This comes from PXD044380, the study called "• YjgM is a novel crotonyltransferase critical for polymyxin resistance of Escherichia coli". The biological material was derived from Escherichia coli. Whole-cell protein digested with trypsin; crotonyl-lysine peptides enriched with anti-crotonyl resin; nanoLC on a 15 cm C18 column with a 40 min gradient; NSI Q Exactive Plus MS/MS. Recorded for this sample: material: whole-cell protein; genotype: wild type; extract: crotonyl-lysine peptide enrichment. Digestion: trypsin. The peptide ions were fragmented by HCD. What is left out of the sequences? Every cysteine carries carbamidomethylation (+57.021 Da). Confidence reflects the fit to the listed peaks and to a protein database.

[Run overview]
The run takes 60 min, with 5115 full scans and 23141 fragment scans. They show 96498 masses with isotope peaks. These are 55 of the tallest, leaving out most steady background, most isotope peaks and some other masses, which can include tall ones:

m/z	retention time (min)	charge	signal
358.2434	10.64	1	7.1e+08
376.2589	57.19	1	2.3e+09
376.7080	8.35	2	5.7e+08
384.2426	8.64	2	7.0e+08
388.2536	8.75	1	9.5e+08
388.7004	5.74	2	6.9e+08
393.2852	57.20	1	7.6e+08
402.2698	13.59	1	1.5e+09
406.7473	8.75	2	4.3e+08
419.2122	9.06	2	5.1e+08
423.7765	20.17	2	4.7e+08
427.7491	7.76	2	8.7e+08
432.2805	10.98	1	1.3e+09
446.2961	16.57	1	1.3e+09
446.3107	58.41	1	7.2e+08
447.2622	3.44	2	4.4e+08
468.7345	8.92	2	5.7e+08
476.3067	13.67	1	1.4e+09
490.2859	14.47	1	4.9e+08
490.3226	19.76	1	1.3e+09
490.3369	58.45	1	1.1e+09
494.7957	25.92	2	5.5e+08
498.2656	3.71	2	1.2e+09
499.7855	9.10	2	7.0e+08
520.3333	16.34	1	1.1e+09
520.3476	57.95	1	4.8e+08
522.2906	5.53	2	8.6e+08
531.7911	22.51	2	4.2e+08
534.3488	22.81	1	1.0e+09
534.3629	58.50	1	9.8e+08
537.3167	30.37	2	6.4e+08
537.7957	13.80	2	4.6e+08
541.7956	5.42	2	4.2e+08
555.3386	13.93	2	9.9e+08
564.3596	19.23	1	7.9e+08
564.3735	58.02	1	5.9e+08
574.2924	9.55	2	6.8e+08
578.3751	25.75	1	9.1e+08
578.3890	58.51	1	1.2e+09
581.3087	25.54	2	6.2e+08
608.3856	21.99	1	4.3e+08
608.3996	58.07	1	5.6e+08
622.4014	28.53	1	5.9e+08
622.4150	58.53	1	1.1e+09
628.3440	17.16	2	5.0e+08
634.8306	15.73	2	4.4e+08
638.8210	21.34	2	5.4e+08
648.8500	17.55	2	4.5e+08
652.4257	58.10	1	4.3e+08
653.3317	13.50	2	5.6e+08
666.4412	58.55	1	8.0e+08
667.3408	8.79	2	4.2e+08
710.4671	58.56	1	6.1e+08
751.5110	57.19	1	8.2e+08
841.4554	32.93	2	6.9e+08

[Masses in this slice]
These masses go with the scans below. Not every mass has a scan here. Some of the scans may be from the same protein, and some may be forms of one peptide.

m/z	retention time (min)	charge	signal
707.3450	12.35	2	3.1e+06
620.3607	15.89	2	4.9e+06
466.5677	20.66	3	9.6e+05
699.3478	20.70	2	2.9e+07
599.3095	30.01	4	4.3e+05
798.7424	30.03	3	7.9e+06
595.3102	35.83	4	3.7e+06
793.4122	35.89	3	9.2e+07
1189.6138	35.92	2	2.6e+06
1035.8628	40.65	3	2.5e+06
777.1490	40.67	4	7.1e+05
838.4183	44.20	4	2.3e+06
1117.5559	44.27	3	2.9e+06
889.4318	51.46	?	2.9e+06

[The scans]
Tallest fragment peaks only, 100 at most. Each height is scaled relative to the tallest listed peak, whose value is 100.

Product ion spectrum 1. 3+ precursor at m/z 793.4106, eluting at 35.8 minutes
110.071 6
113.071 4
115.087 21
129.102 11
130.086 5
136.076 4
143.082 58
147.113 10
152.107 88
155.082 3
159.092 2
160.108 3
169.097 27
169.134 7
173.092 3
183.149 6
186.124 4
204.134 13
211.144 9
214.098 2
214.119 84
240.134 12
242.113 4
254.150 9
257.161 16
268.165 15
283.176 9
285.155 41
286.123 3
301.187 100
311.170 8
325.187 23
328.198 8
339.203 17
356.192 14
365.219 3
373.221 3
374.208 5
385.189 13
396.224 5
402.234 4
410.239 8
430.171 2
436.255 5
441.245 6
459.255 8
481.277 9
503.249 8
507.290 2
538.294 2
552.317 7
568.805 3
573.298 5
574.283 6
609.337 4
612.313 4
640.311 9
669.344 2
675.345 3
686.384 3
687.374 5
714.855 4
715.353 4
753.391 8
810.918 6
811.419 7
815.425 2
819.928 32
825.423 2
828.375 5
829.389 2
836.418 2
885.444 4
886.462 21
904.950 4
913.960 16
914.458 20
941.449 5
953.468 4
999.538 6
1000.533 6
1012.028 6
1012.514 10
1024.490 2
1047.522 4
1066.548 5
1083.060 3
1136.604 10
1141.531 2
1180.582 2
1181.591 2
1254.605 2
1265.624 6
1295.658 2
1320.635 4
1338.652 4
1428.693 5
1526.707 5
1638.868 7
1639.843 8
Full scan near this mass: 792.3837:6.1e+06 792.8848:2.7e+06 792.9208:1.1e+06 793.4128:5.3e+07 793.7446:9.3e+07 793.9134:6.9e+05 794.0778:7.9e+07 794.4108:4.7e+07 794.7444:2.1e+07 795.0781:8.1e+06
Ions assigned:
147.113	y1 +K
204.134	y2 +G
301.187	y3 +P
402.234	y4 +T
459.255	y5 +G
573.298	y6 +N
686.384	y7 +L
815.425	y8 +E
886.462	y9 +A
999.538	y10 +I
1136.604	y11 +H
568.805	y11++
714.855	y13++ +YE
819.928	y15++ +PL
885.444	y16++ +M
913.960	y17++ +G
1012.028	y18++ +K[+68.0262]
1083.060	y20++ +AA
143.082	b2 +AA
214.119	b3 +A
285.155	b4 +A
356.192	b5 +A
552.317	b6 +K[+68.0262]
609.337	b7 +G
129.102	y1-H2O
130.086	y1-NH3
283.176	y3-H2O
441.245	y5-H2O
810.918	y15-H2O++
811.419	y15-NH3++
904.950	y17-H2O++
115.087	a2
186.124	a3
257.161	a4
328.198	a5
155.082	int(PG)
183.149	int(PL-CO)
211.144	int(PL)
254.150	int(K[+68.0262]G)
268.165	int(AK[+68.0262])
286.123	int(GMP)
325.187	int(AK[+68.0262]G)
339.203	int(AAK[+68.0262])
374.208	int(PLY)
385.189	int(K[+68.0262]GM)
396.224	int(AAK[+68.0262]G)
410.239	int(AAAK[+68.0262])
430.171	int(YEH)
503.249	int(PLYE)
640.311	int(PLYEH)
753.391	int(PLYEHI)
110.071	imm. H
136.076	imm. Y
715.353	y13++ iso1
914.458	y17++ iso1
1000.533	y10 iso1
Best candidate: AAAAAK[+68.0262]GMPLYEHIAELNGTPGK
Probability: 99%

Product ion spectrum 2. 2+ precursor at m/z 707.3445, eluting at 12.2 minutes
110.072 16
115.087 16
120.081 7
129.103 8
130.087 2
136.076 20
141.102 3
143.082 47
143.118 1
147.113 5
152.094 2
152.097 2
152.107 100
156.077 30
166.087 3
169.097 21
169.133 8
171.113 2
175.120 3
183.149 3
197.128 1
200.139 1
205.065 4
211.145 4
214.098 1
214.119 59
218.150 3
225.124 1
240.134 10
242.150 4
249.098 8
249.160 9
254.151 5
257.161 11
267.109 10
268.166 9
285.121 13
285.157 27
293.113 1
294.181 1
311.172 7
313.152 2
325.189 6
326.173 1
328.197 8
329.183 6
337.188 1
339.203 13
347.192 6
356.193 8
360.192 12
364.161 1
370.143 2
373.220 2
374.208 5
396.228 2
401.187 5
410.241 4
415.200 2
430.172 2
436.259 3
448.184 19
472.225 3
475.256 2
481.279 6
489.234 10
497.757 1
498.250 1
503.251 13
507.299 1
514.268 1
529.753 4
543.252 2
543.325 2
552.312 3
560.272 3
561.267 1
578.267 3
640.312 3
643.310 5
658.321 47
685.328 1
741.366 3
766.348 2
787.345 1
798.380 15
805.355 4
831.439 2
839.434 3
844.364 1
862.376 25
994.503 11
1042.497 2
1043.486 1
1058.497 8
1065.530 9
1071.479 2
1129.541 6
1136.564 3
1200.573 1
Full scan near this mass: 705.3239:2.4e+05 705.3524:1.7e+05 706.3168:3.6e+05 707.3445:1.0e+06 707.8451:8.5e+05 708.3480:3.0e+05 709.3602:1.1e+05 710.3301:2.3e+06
Against scan 1, this peptide measures about 964.54 Da lighter. Recurring here: that scan's b2, b3, b4, b5 and b6. Shifted by that mass, divided by the ion's charge: scan 1's y18++ to 529.753 (y8++ here).
Ions assigned:
156.077	y1 +H
285.121	y2 +E
448.184	y3 +Y
561.267	y4 +L
658.321	y5 +P
805.355	y6 +M[+15.9949]
862.376	y7 +G
1058.497	y8 +K[+68.0262]
529.753	y8++
1129.541	y9 +A
1200.573	y10 +A
143.082	b2 +AA
214.119	b3 +A
285.157	b4 +A
356.193	b5 +A
552.312	b6 +K[+68.0262]
267.109	y2-H2O
430.172	y3-H2O
543.252	y4-H2O
640.312	y5-H2O
787.345	y6-H2O
798.380	y7-CH4SO
844.364	y7-H2O
994.503	y8-CH4SO
497.757	y8-CH4SO++
1065.530	y9-CH4SO
115.087	a2
257.161	a4
328.197	a5
183.149	int(PL-CO)
205.065	int(GM[+15.9949])
211.145	int(PL)
254.151	int(K[+68.0262]G)
268.166	int(AK[+68.0262])
293.113	int(YE)
325.189	int(AK[+68.0262]G)
339.203	int(AAK[+68.0262])
374.208	int(PLY)
401.187	int(K[+68.0262]GM[+15.9949])
410.241	int(AAAK[+68.0262])
415.200	int(GM[+15.9949]PL)
472.225	int(AK[+68.0262]GM[+15.9949])
503.251	int(PLYE)
110.072	imm. H
136.076	imm. Y
Best candidate: AAAAAK[+68.0262]GM[+15.9949]PLYEH
Probability: 90%

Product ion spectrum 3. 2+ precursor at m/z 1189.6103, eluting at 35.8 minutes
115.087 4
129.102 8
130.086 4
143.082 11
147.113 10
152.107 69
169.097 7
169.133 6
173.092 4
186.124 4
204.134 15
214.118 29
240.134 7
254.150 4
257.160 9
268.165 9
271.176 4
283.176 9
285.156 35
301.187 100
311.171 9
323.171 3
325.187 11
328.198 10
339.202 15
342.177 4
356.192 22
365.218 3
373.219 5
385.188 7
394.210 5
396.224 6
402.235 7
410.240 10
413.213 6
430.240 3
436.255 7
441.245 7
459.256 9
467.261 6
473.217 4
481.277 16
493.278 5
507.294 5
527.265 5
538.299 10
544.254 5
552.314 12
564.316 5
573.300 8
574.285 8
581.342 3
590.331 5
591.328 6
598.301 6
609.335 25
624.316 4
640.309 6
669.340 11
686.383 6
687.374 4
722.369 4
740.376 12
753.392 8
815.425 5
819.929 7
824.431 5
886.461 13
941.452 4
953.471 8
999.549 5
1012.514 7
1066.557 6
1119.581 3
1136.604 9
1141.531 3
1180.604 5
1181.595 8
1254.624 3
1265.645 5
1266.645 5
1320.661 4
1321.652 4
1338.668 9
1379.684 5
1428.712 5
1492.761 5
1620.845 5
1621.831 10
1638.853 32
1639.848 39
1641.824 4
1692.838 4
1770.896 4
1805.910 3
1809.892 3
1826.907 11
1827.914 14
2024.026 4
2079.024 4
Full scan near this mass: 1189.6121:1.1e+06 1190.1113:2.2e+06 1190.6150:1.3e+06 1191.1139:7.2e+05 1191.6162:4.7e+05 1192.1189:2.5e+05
The same neutral mass as scan 1, in a different charge state and at about the same time. The peaks in common include scan 1's y5, y6, y7, y8, y9, y10, y11 and y15++.
Ions assigned:
147.113	y1 +K
204.134	y2 +G
301.187	y3 +P
402.235	y4 +T
459.256	y5 +G
573.300	y6 +N
686.383	y7 +L
815.425	y8 +E
886.461	y9 +A
999.549	y10 +I
1136.604	y11 +H
1265.645	y12 +E
1428.712	y13 +Y
1638.853	y15 +PL
819.929	y15++
1826.907	y17 +GM
143.082	b2 +AA
214.118	b3 +A
285.156	b4 +A
356.192	b5 +A
552.314	b6 +K[+68.0262]
609.335	b7 +G
740.376	b8 +M
1379.684	b13
1492.761	b14 +I
1692.838	b16 +AE
1805.910	b17 +L
129.102	y1-H2O
130.086	y1-NH3
283.176	y3-H2O
441.245	y5-H2O
1119.581	y11-NH3
624.316	y12-H2O++
1620.845	y15-H2O
1621.831	y15-NH3
1809.892	y17-NH3
591.328	b7-H2O
722.369	b8-H2O
115.087	a2
186.124	a3
257.160	a4
328.198	a5
581.342	a7
1180.604	p-H2O++
254.150	int(K[+68.0262]G)
268.165	int(AK[+68.0262])
325.187	int(AK[+68.0262]G)
339.202	int(AAK[+68.0262])
385.188	int(K[+68.0262]GM)
396.224	int(AAK[+68.0262]G)
410.240	int(AAAK[+68.0262])
640.309	int(PLYEH)
753.392	int(PLYEHI)
1266.645	y12 iso1
1639.848	y15 iso1
1827.914	y17 iso1
Best candidate: AAAAAK[+68.0262]GMPLYEHIAELNGTPGK
Probability: 99%

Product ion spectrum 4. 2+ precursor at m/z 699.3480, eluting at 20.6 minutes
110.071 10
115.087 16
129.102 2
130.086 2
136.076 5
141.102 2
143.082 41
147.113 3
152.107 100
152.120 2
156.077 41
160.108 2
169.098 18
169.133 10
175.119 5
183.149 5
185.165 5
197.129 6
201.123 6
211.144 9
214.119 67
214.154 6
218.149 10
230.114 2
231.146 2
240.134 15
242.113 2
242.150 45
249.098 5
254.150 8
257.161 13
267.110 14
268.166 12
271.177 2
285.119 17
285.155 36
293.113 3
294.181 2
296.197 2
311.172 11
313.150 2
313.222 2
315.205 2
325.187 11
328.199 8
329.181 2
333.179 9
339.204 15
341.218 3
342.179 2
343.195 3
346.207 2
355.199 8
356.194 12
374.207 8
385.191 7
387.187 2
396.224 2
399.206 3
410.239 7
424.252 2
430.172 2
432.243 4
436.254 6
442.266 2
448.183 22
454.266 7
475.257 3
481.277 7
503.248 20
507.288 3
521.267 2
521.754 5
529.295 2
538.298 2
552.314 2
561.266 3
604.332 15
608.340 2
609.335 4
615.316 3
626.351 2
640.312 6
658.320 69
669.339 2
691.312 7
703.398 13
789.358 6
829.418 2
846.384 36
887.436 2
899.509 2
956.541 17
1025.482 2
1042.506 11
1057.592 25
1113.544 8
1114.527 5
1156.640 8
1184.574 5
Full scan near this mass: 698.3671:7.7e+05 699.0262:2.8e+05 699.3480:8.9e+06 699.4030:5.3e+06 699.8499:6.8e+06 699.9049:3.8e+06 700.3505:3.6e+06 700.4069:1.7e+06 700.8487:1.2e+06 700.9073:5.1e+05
Against scan 2, the neutral mass is about 15.99 Da lighter. Recurring here: that scan's b4, b5, b6, y1, y2, y3, y4 and y5. Moved by the same mass, divided by the ion's charge: that scan's y6 to 789.358, y7 to 846.384, y8 to 1042.506, y8++ to 521.754, y9 to 1113.544.
Ions assigned:
156.077	y1 +H
285.119	y2 +E
448.183	y3 +Y
561.266	y4 +L
658.320	y5 +P
789.358	y6 +M
846.384	y7 +G
1042.506	y8 +K[+68.0262]
521.754	y8++
1113.544	y9 +A
1184.574	y10 +A
143.082	b2 +AA
214.119	b3 +A
285.155	b4 +A
356.194	b5 +A
552.314	b6 +K[+68.0262]
609.335	b7 +G
267.110	y2-H2O
430.172	y3-H2O
640.312	y5-H2O
1025.482	y8-NH3
115.087	a2
257.161	a4
328.199	a5
183.149	int(PL-CO)
211.144	int(PL)
254.150	int(K[+68.0262]G)
268.166	int(AK[+68.0262])
293.113	int(YE)
325.187	int(AK[+68.0262]G)
339.204	int(AAK[+68.0262])
374.207	int(PLY)
385.191	int(K[+68.0262]GM)
396.224	int(AAK[+68.0262]G)
399.206	int(GMPL)
410.239	int(AAAK[+68.0262])
503.248	int(PLYE)
110.071	imm. H
136.076	imm. Y
Best candidate: AAAAAK[+68.0262]GMPLYEH
Probability: 90%

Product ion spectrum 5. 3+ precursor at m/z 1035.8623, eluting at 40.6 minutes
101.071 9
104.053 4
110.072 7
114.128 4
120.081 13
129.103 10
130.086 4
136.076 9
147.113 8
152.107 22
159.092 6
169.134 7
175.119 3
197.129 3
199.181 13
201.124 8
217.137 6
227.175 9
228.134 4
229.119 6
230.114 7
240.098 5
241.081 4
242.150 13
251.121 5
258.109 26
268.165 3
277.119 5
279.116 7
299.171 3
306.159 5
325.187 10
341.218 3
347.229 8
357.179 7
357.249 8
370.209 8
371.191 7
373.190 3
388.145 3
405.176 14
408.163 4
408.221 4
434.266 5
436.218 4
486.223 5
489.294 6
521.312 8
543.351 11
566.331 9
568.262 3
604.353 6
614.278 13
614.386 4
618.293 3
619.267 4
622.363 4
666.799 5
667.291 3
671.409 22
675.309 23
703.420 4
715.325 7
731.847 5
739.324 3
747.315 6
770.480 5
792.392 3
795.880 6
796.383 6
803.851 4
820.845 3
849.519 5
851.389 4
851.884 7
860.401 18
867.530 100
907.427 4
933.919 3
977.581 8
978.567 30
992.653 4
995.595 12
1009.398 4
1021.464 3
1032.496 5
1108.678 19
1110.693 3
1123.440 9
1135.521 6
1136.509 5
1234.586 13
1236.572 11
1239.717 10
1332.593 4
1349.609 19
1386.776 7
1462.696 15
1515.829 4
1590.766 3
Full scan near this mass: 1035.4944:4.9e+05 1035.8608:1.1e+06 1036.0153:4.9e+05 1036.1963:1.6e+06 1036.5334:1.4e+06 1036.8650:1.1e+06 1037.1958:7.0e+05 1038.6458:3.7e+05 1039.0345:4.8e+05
Ions assigned:
147.113	y1 +K
347.229	y3 +TV
543.351	y4 +K[+68.0262]
614.386	y5 +A
671.409	y6 +G
770.480	y7 +V
867.530	y8 +P
434.266	y8++
995.595	y9 +Q
1108.678	y10 +I
1239.717	y11 +M
1386.776	y12 +F
1515.829	y13 +E
227.175	b2 +II
341.218	b3 +N
792.392	b8
907.427	b9 +D
1021.464	b10 +N
1135.521	b11 +N
568.262	b11++
1234.586	b12 +V
1349.609	b13 +D
675.309	b13++
1462.696	b14 +I
731.847	b14++
1590.766	b15 +Q
795.880	b15++
860.401	b16++ +E
129.103	y1-H2O
130.086	y1-NH3
849.519	y8-H2O
977.581	y9-H2O
978.567	y9-NH3
489.294	y9-H2O++
1332.593	b13-NH3
666.799	b13-NH3++
851.389	b16-H2O++
851.884	b16-NH3++
199.181	a2
169.134	int(PV-CO)
197.129	int(PV)
201.124	int(TV)
228.134	int(IN)
229.119	int(DI)
230.114	int(QE-CO)
240.098	int(QE-H2O)
242.150	int(IQ)
251.121	int(FM-CO)
258.109	int(QE)
268.165	int(AK[+68.0262])
277.119	int(EF)
279.116	int(FM)
325.187	int(QPV)
357.179	int(DIQ)
371.191	int(IQE)
373.190	int(MIQ)
405.176	int(QEF)
486.223	int(DIQE)
521.312	int(PVGAK[+68.0262])
101.071	imm. Q
104.053	imm. M
110.072	imm. H
120.081	imm. F
796.383	b15++ iso1
Best candidate: IINGGEHADNNVDIQEFMIQPVGAK[+68.0262]TVK
Probability: 90%

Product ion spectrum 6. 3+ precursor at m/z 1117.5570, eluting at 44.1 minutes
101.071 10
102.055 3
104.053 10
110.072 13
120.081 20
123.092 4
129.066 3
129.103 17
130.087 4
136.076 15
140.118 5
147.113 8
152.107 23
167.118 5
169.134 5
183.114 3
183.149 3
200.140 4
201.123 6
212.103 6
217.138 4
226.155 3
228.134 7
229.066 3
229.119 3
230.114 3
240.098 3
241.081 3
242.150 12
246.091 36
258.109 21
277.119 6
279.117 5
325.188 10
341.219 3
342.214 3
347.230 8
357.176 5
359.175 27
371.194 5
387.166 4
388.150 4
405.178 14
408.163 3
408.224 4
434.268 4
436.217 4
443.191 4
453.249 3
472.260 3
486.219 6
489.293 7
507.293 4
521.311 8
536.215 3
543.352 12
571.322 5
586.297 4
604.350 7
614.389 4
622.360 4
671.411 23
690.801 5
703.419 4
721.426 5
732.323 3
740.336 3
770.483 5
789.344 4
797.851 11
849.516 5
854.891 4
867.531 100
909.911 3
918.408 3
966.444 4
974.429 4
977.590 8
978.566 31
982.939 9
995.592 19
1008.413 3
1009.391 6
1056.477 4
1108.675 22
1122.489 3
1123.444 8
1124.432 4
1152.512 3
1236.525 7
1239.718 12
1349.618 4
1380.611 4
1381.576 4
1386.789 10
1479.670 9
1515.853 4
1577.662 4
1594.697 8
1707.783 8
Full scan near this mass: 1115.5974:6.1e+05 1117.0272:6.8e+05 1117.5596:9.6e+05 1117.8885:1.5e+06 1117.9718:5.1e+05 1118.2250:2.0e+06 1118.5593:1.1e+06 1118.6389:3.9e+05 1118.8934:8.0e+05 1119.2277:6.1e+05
Against scan 5, the neutral mass is about 245.08 Da heavier. The peaks in common include that scan's y6, y7, y8, y8++, y9, y10, y11 and y12. Moved by the same mass, divided by the ion's charge: scan 5's b2 to 472.260 (b4 here), b3 to 586.297 (b5 here), b9 to 1152.512 (b11 here), b11 to 1380.611 (b13 here), b11++ to 690.801 (b13++ here).
Ions assigned:
147.113	y1 +K
347.230	y3 +TV
543.352	y4 +K[+68.0262]
614.389	y5 +A
671.411	y6 +G
770.483	y7 +V
867.531	y8 +P
434.268	y8++
995.592	y9 +Q
1108.675	y10 +I
1239.718	y11 +M
1386.789	y12 +F
246.091	b2 +MN
359.175	b3 +I
472.260	b4 +I
586.297	b5 +N
966.444	b9
1152.512	b11 +AD
1380.611	b13 +NN
690.801	b13++
1479.670	b14 +V
740.336	b14++
1594.697	b15 +D
797.851	b15++
1707.783	b16 +I
982.939	b18++ +QE
1056.477	b19++ +F
129.103	y1-H2O
130.087	y1-NH3
849.516	y8-H2O
977.590	y9-H2O
978.566	y9-NH3
489.293	y9-H2O++
229.066	b2-NH3
1577.662	b15-NH3
789.344	b15-NH3++
909.911	b17-NH3++
974.429	b18-NH3++
129.066	int(GA)
183.114	int(TV-H2O)
200.140	int(NI-CO)
201.123	int(TV)
228.134	int(NI)
229.119	int(DI)
230.114	int(QE-CO)
240.098	int(QE-H2O)
242.150	int(IQ)
258.109	int(QE)
277.119	int(EF)
279.117	int(FM)
325.188	int(QPV)
341.219	int(NII)
357.176	int(DIQ)
371.194	int(IQE)
387.166	int(QEF-H2O)
405.178	int(QEF)
443.191	int(DNNV)
486.219	int(DIQE)
521.311	int(PVGAK[+68.0262])
536.215	int(QEFM)
622.360	int(PVGAK[+68.0262]T)
101.071	imm. Q
102.055	imm. E
104.053	imm. M
110.072	imm. H
120.081	imm. F
Best candidate: MNIINGGEHADNNVDIQEFMIQPVGAK[+68.0262]TVK
Probability: 90%

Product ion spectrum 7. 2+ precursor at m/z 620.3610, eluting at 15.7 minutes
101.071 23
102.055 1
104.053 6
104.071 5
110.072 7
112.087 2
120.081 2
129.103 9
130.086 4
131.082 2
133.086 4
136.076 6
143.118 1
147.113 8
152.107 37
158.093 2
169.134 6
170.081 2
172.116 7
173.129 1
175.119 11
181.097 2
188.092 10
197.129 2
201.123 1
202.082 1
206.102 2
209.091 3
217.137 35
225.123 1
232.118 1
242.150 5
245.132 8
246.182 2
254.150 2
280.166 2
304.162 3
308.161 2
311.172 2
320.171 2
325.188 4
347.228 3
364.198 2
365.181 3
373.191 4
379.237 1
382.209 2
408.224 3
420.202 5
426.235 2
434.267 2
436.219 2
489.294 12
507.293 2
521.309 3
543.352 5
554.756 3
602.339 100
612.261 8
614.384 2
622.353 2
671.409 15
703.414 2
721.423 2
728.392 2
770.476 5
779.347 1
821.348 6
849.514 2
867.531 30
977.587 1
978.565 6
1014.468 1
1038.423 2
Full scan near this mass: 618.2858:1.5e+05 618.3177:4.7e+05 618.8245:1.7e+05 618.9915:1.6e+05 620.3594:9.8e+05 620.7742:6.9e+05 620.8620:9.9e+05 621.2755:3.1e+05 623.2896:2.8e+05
Compared with scan 5, the neutral mass is about 1865.86 Da lighter. Shared peaks include that scan's y1, y3, y4, y5, y6, y7, y8 and y8++.
Ions assigned:
147.113	y1 +K
246.182	y2 +V
347.228	y3 +T
543.352	y4 +K[+68.0262]
614.384	y5 +A
671.409	y6 +G
770.476	y7 +V
867.531	y8 +P
434.267	y8++
245.132	b2 +MI
373.191	b3 +Q
129.103	y1-H2O
130.086	y1-NH3
849.514	y8-H2O
977.587	y9-H2O
978.565	y9-NH3
489.294	y9-H2O++
217.137	a2
254.150	int(PVG)
325.188	int(QPV)
382.209	int(QPVG)
426.235	int(GAK[+68.0262]T)
521.309	int(PVGAK[+68.0262])
622.353	int(PVGAK[+68.0262]T)
101.071	imm. Q
104.053	imm. M
Best candidate: MIQPVGAK[+68.0262]TVK
Probability: 90%

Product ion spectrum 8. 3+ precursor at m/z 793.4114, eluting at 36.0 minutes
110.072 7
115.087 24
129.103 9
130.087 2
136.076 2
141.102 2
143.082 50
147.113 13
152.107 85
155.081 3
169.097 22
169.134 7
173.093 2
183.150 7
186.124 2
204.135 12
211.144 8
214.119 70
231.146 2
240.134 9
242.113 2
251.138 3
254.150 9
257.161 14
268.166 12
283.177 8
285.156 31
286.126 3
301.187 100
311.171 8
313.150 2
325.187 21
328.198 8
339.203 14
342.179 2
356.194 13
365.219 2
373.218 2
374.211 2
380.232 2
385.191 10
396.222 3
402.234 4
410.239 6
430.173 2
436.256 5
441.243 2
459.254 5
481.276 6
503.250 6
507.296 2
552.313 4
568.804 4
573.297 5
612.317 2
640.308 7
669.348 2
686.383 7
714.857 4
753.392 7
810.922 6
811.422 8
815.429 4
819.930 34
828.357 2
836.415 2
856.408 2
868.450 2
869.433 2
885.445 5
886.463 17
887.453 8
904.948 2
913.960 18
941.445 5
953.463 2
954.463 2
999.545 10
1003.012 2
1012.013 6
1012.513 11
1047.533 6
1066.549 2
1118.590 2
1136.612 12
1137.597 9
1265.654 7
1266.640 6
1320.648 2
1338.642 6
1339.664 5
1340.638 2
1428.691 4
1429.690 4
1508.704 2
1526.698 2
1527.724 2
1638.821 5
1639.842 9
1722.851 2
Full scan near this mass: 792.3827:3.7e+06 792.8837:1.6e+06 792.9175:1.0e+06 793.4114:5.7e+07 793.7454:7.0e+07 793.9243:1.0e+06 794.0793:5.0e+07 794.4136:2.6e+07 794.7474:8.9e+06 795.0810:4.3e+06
The same precursor as scan 1 and at about the same time. Recurring here: that scan's y10, y11, y11++, y13++, y15++, y16++, y17++ and y18++.
Ions assigned:
147.113	y1 +K
204.135	y2 +G
301.187	y3 +P
402.234	y4 +T
459.254	y5 +G
573.297	y6 +N
686.383	y7 +L
815.429	y8 +E
886.463	y9 +A
999.545	y10 +I
1136.612	y11 +H
568.804	y11++
1265.654	y12 +E
1428.691	y13 +Y
714.857	y13++
1638.821	y15 +PL
819.930	y15++
885.445	y16++ +M
913.960	y17++ +G
1012.013	y18++ +K[+68.0262]
1047.533	y19++ +A
1118.590	y21++ +AA
143.082	b2 +AA
214.119	b3 +A
285.156	b4 +A
356.194	b5 +A
552.313	b6 +K[+68.0262]
129.103	y1-H2O
130.087	y1-NH3
283.177	y3-H2O
441.243	y5-H2O
669.348	y7-NH3
868.450	y9-H2O
869.433	y9-NH3
810.922	y15-H2O++
811.422	y15-NH3++
904.948	y17-H2O++
1003.012	y18-H2O++
115.087	a2
186.124	a3
257.161	a4
328.198	a5
155.081	int(PG)
183.150	int(PL-CO)
211.144	int(PL)
254.150	int(K[+68.0262]G)
268.166	int(AK[+68.0262])
313.150	int(GTPG)
325.187	int(AK[+68.0262]G)
339.203	int(AAK[+68.0262])
374.211	int(PLY)
385.191	int(K[+68.0262]GM)
396.222	int(AAK[+68.0262]G)
410.239	int(AAAK[+68.0262])
430.173	int(YEH)
503.250	int(PLYE)
640.308	int(PLYEH)
753.392	int(PLYEHI)
110.072	imm. H
136.076	imm. Y
1012.513	y18++ iso1
1429.690	y13 iso1
Best candidate: AAAAAK[+68.0262]GMPLYEHIAELNGTPGK
Probability: 99%

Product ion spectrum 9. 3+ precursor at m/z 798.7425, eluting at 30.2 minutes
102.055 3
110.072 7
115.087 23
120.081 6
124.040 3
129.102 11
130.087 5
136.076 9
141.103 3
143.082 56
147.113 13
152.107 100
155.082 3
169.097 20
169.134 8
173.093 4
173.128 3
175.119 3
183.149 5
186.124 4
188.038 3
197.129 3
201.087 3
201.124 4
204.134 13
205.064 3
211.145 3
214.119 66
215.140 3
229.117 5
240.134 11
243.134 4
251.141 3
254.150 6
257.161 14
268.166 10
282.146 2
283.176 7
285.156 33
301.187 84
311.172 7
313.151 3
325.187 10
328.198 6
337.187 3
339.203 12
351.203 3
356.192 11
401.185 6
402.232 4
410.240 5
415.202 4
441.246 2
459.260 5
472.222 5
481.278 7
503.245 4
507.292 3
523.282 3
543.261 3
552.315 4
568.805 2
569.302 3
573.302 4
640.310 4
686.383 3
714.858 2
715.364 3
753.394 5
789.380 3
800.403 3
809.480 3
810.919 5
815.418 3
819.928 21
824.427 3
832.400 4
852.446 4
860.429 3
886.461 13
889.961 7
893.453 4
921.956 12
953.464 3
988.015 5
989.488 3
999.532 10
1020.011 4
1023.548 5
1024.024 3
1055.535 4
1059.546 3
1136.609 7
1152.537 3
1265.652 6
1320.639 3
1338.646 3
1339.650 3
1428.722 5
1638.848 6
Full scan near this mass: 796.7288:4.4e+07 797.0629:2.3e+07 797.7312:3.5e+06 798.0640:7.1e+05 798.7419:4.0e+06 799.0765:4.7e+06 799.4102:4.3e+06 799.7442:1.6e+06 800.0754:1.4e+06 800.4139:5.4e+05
Relative to scan 8, the neutral mass is about 15.99 Da heavier. Shared peaks include that scan's y9, y11, y11++, y12, y13, y13++, y15 and y15++. Moved by the same mass, divided by the ion's charge: scan 8's y16++ to 893.453, y17++ to 921.956, y18++ to 1020.011, y19++ to 1055.535.
Ions assigned:
147.113	y1 +K
204.134	y2 +G
301.187	y3 +P
402.232	y4 +T
459.260	y5 +G
573.302	y6 +N
686.383	y7 +L
815.418	y8 +E
886.461	y9 +A
1136.609	y11 +HI
568.805	y11++
1265.652	y12 +E
1428.722	y13 +Y
714.858	y13++
1638.848	y15 +PL
819.928	y15++
893.453	y16++ +M[+15.9949]
921.956	y17++ +G
1020.011	y18++ +K[+68.0262]
1055.535	y19++ +A
143.082	b2 +AA
214.119	b3 +A
285.156	b4 +A
356.192	b5 +A
552.315	b6 +K[+68.0262]
129.102	y1-H2O
130.087	y1-NH3
283.176	y3-H2O
441.246	y5-H2O
810.919	y15-H2O++
889.961	y17-CH4SO++
988.015	y18-CH4SO++
115.087	a2
186.124	a3
257.161	a4
328.198	a5
155.082	int(PG)
173.093	int(AE-CO)
183.149	int(PL-CO)
201.087	int(AE)
205.064	int(GM[+15.9949])
211.145	int(PL)
215.140	int(EL-CO)
243.134	int(EL)
254.150	int(K[+68.0262]G)
268.166	int(AK[+68.0262])
313.151	int(GTPG)
325.187	int(AK[+68.0262]G)
339.203	int(AAK[+68.0262])
401.185	int(K[+68.0262]GM[+15.9949])
410.240	int(AAAK[+68.0262])
415.202	int(GM[+15.9949]PL)
472.222	int(AK[+68.0262]GM[+15.9949])
640.310	int(PLYEH)
753.394	int(PLYEHI)
102.055	imm. E
110.072	imm. H
136.076	imm. Y
569.302	y11++ iso1
715.364	y13++ iso1
Best candidate: AAAAAK[+68.0262]GM[+15.9949]PLYEHIAELNGTPGK
Probability: 99%

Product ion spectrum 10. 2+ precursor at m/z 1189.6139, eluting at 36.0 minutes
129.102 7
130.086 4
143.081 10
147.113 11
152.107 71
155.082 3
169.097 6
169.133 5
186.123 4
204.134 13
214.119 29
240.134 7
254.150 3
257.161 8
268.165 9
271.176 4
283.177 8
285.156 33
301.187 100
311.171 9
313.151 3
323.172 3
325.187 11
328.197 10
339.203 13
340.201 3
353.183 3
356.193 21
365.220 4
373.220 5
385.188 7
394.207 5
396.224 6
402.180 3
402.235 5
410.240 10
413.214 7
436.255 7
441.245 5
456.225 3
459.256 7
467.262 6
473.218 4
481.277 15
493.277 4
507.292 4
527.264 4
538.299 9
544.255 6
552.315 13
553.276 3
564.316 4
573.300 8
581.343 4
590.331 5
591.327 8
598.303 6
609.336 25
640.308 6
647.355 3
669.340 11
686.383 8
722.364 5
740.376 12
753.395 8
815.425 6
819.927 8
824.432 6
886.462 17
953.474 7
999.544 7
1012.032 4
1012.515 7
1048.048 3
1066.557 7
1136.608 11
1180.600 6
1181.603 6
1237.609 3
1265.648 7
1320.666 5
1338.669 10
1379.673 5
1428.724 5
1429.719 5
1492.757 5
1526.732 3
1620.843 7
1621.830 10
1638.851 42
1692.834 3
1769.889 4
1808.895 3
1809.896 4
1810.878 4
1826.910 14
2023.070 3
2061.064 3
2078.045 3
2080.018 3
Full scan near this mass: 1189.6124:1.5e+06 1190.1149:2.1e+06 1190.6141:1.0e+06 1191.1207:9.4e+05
Same neutral mass as scan 8, in a different charge state and at about the same time. The peaks in common include scan 8's y7, y8, y9, y10, y11, y12, y15 and y15++.
Ions assigned:
147.113	y1 +K
204.134	y2 +G
301.187	y3 +P
402.235	y4 +T
459.256	y5 +G
573.300	y6 +N
686.383	y7 +L
815.425	y8 +E
886.462	y9 +A
999.544	y10 +I
1136.608	y11 +H
1265.648	y12 +E
1428.724	y13 +Y
1638.851	y15 +PL
819.927	y15++
1769.889	y16 +M
1826.910	y17 +G
143.081	b2 +AA
214.119	b3 +A
285.156	b4 +A
356.193	b5 +A
552.315	b6 +K[+68.0262]
609.336	b7 +G
740.376	b8 +M
1379.673	b13
1492.757	b14 +I
1692.834	b16 +AE
2078.045	b20
129.102	y1-H2O
130.086	y1-NH3
283.177	y3-H2O
441.245	y5-H2O
1620.843	y15-H2O
1621.830	y15-NH3
1808.895	y17-H2O
1809.896	y17-NH3
591.327	b7-H2O
722.364	b8-H2O
186.123	a3
257.161	a4
328.197	a5
581.343	a7
1180.600	p-H2O++
155.082	int(PG)
254.150	int(K[+68.0262]G)
268.165	int(AK[+68.0262])
313.151	int(GTPG)
325.187	int(AK[+68.0262]G)
339.203	int(AAK[+68.0262])
385.188	int(K[+68.0262]GM)
396.224	int(AAK[+68.0262]G)
410.240	int(AAAK[+68.0262])
456.225	int(AK[+68.0262]GM)
640.308	int(PLYEH)
753.395	int(PLYEHI)
1429.719	y13 iso1
Best candidate: AAAAAK[+68.0262]GMPLYEHIAELNGTPGK
Probability: 99%

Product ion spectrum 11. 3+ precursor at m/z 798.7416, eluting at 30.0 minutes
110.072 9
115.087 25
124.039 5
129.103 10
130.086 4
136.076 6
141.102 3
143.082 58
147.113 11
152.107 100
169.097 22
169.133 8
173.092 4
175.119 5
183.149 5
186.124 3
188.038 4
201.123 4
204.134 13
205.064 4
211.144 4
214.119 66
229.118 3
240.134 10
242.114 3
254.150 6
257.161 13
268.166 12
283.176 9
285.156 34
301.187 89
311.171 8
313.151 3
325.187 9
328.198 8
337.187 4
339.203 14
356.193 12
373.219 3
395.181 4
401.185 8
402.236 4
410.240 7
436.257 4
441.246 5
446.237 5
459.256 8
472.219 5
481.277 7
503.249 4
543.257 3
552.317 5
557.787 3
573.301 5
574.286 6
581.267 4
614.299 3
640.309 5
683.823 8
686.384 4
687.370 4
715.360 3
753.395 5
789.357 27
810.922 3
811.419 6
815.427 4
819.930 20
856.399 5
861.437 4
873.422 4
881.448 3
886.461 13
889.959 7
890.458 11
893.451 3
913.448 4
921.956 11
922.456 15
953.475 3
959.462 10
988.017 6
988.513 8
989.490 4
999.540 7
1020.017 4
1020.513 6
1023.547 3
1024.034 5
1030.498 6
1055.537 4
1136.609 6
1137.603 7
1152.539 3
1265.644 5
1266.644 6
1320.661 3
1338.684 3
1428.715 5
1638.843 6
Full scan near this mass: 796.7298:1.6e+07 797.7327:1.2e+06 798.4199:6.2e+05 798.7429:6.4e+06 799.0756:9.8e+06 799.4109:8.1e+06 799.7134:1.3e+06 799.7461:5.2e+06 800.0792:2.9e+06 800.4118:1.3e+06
Same precursor as scan 9 and at about the same time. The peaks in common include that scan's y12, y13, y15, y15++, y16++, y17++, y18++ and y19++.
Ions assigned:
147.113	y1 +K
204.134	y2 +G
301.187	y3 +P
402.236	y4 +T
459.256	y5 +G
573.301	y6 +N
686.384	y7 +L
815.427	y8 +E
886.461	y9 +A
999.540	y10 +I
1136.609	y11 +H
1265.644	y12 +E
1428.715	y13 +Y
1638.843	y15 +PL
819.930	y15++
893.451	y16++ +M[+15.9949]
921.956	y17++ +G
1020.017	y18++ +K[+68.0262]
1055.537	y19++ +A
143.082	b2 +AA
214.119	b3 +A
285.156	b4 +A
356.193	b5 +A
552.317	b6 +K[+68.0262]
129.103	y1-H2O
130.086	y1-NH3
283.176	y3-H2O
441.246	y5-H2O
810.922	y15-H2O++
811.419	y15-NH3++
889.959	y17-CH4SO++
913.448	y17-NH3++
988.017	y18-CH4SO++
115.087	a2
186.124	a3
257.161	a4
328.198	a5
183.149	int(PL-CO)
205.064	int(GM[+15.9949])
211.144	int(PL)
254.150	int(K[+68.0262]G)
268.166	int(AK[+68.0262])
313.151	int(GTPG)
325.187	int(AK[+68.0262]G)
339.203	int(AAK[+68.0262])
401.185	int(K[+68.0262]GM[+15.9949])
410.240	int(AAAK[+68.0262])
472.219	int(AK[+68.0262]GM[+15.9949])
503.249	int(PLYE)
543.257	int(LYEH)
640.309	int(PLYEH)
753.395	int(PLYEHI)
110.072	imm. H
136.076	imm. Y
890.458	y17-CH4SO++ iso1
922.456	y17++ iso1
988.513	y18-CH4SO++ iso1
1020.513	y18++ iso1
1137.603	y11 iso1
1266.644	y12 iso1
Best candidate: AAAAAK[+68.0262]GM[+15.9949]PLYEHIAELNGTPGK
Probability: 99%

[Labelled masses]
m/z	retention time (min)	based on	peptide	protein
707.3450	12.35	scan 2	AAAAAK[+68.0262]GM[+15.9949]PLYEH	eno
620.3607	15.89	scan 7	MIQPVGAK[+68.0262]TVK	eno
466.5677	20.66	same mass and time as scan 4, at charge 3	AAAAAK[+68.0262]GMPLYEH	eno
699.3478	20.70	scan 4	AAAAAK[+68.0262]GMPLYEH	eno
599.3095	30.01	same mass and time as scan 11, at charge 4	AAAAAK[+68.0262]GM[+15.9949]PLYEHIAELNGTPGK	eno
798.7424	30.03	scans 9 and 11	AAAAAK[+68.0262]GM[+15.9949]PLYEHIAELNGTPGK	eno
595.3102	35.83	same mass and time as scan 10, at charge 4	AAAAAK[+68.0262]GMPLYEHIAELNGTPGK	eno
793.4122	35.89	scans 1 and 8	AAAAAK[+68.0262]GMPLYEHIAELNGTPGK	eno
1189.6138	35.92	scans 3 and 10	AAAAAK[+68.0262]GMPLYEHIAELNGTPGK	eno
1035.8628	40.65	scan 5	IINGGEHADNNVDIQEFMIQPVGAK[+68.0262]TVK	eno
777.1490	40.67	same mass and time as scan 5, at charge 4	IINGGEHADNNVDIQEFMIQPVGAK[+68.0262]TVK	eno
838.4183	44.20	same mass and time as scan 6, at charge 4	MNIINGGEHADNNVDIQEFMIQPVGAK[+68.0262]TVK	eno
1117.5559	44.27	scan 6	MNIINGGEHADNNVDIQEFMIQPVGAK[+68.0262]TVK	eno
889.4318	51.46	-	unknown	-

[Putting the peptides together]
- Scans 1, 2, 3, 4, 5, 6, 7, 8, 9, 10 and 11: 5 peptides of Enolase (eno, P0A6Q1). These scans cover residues 121-143 and 151-180 of its 432 residues.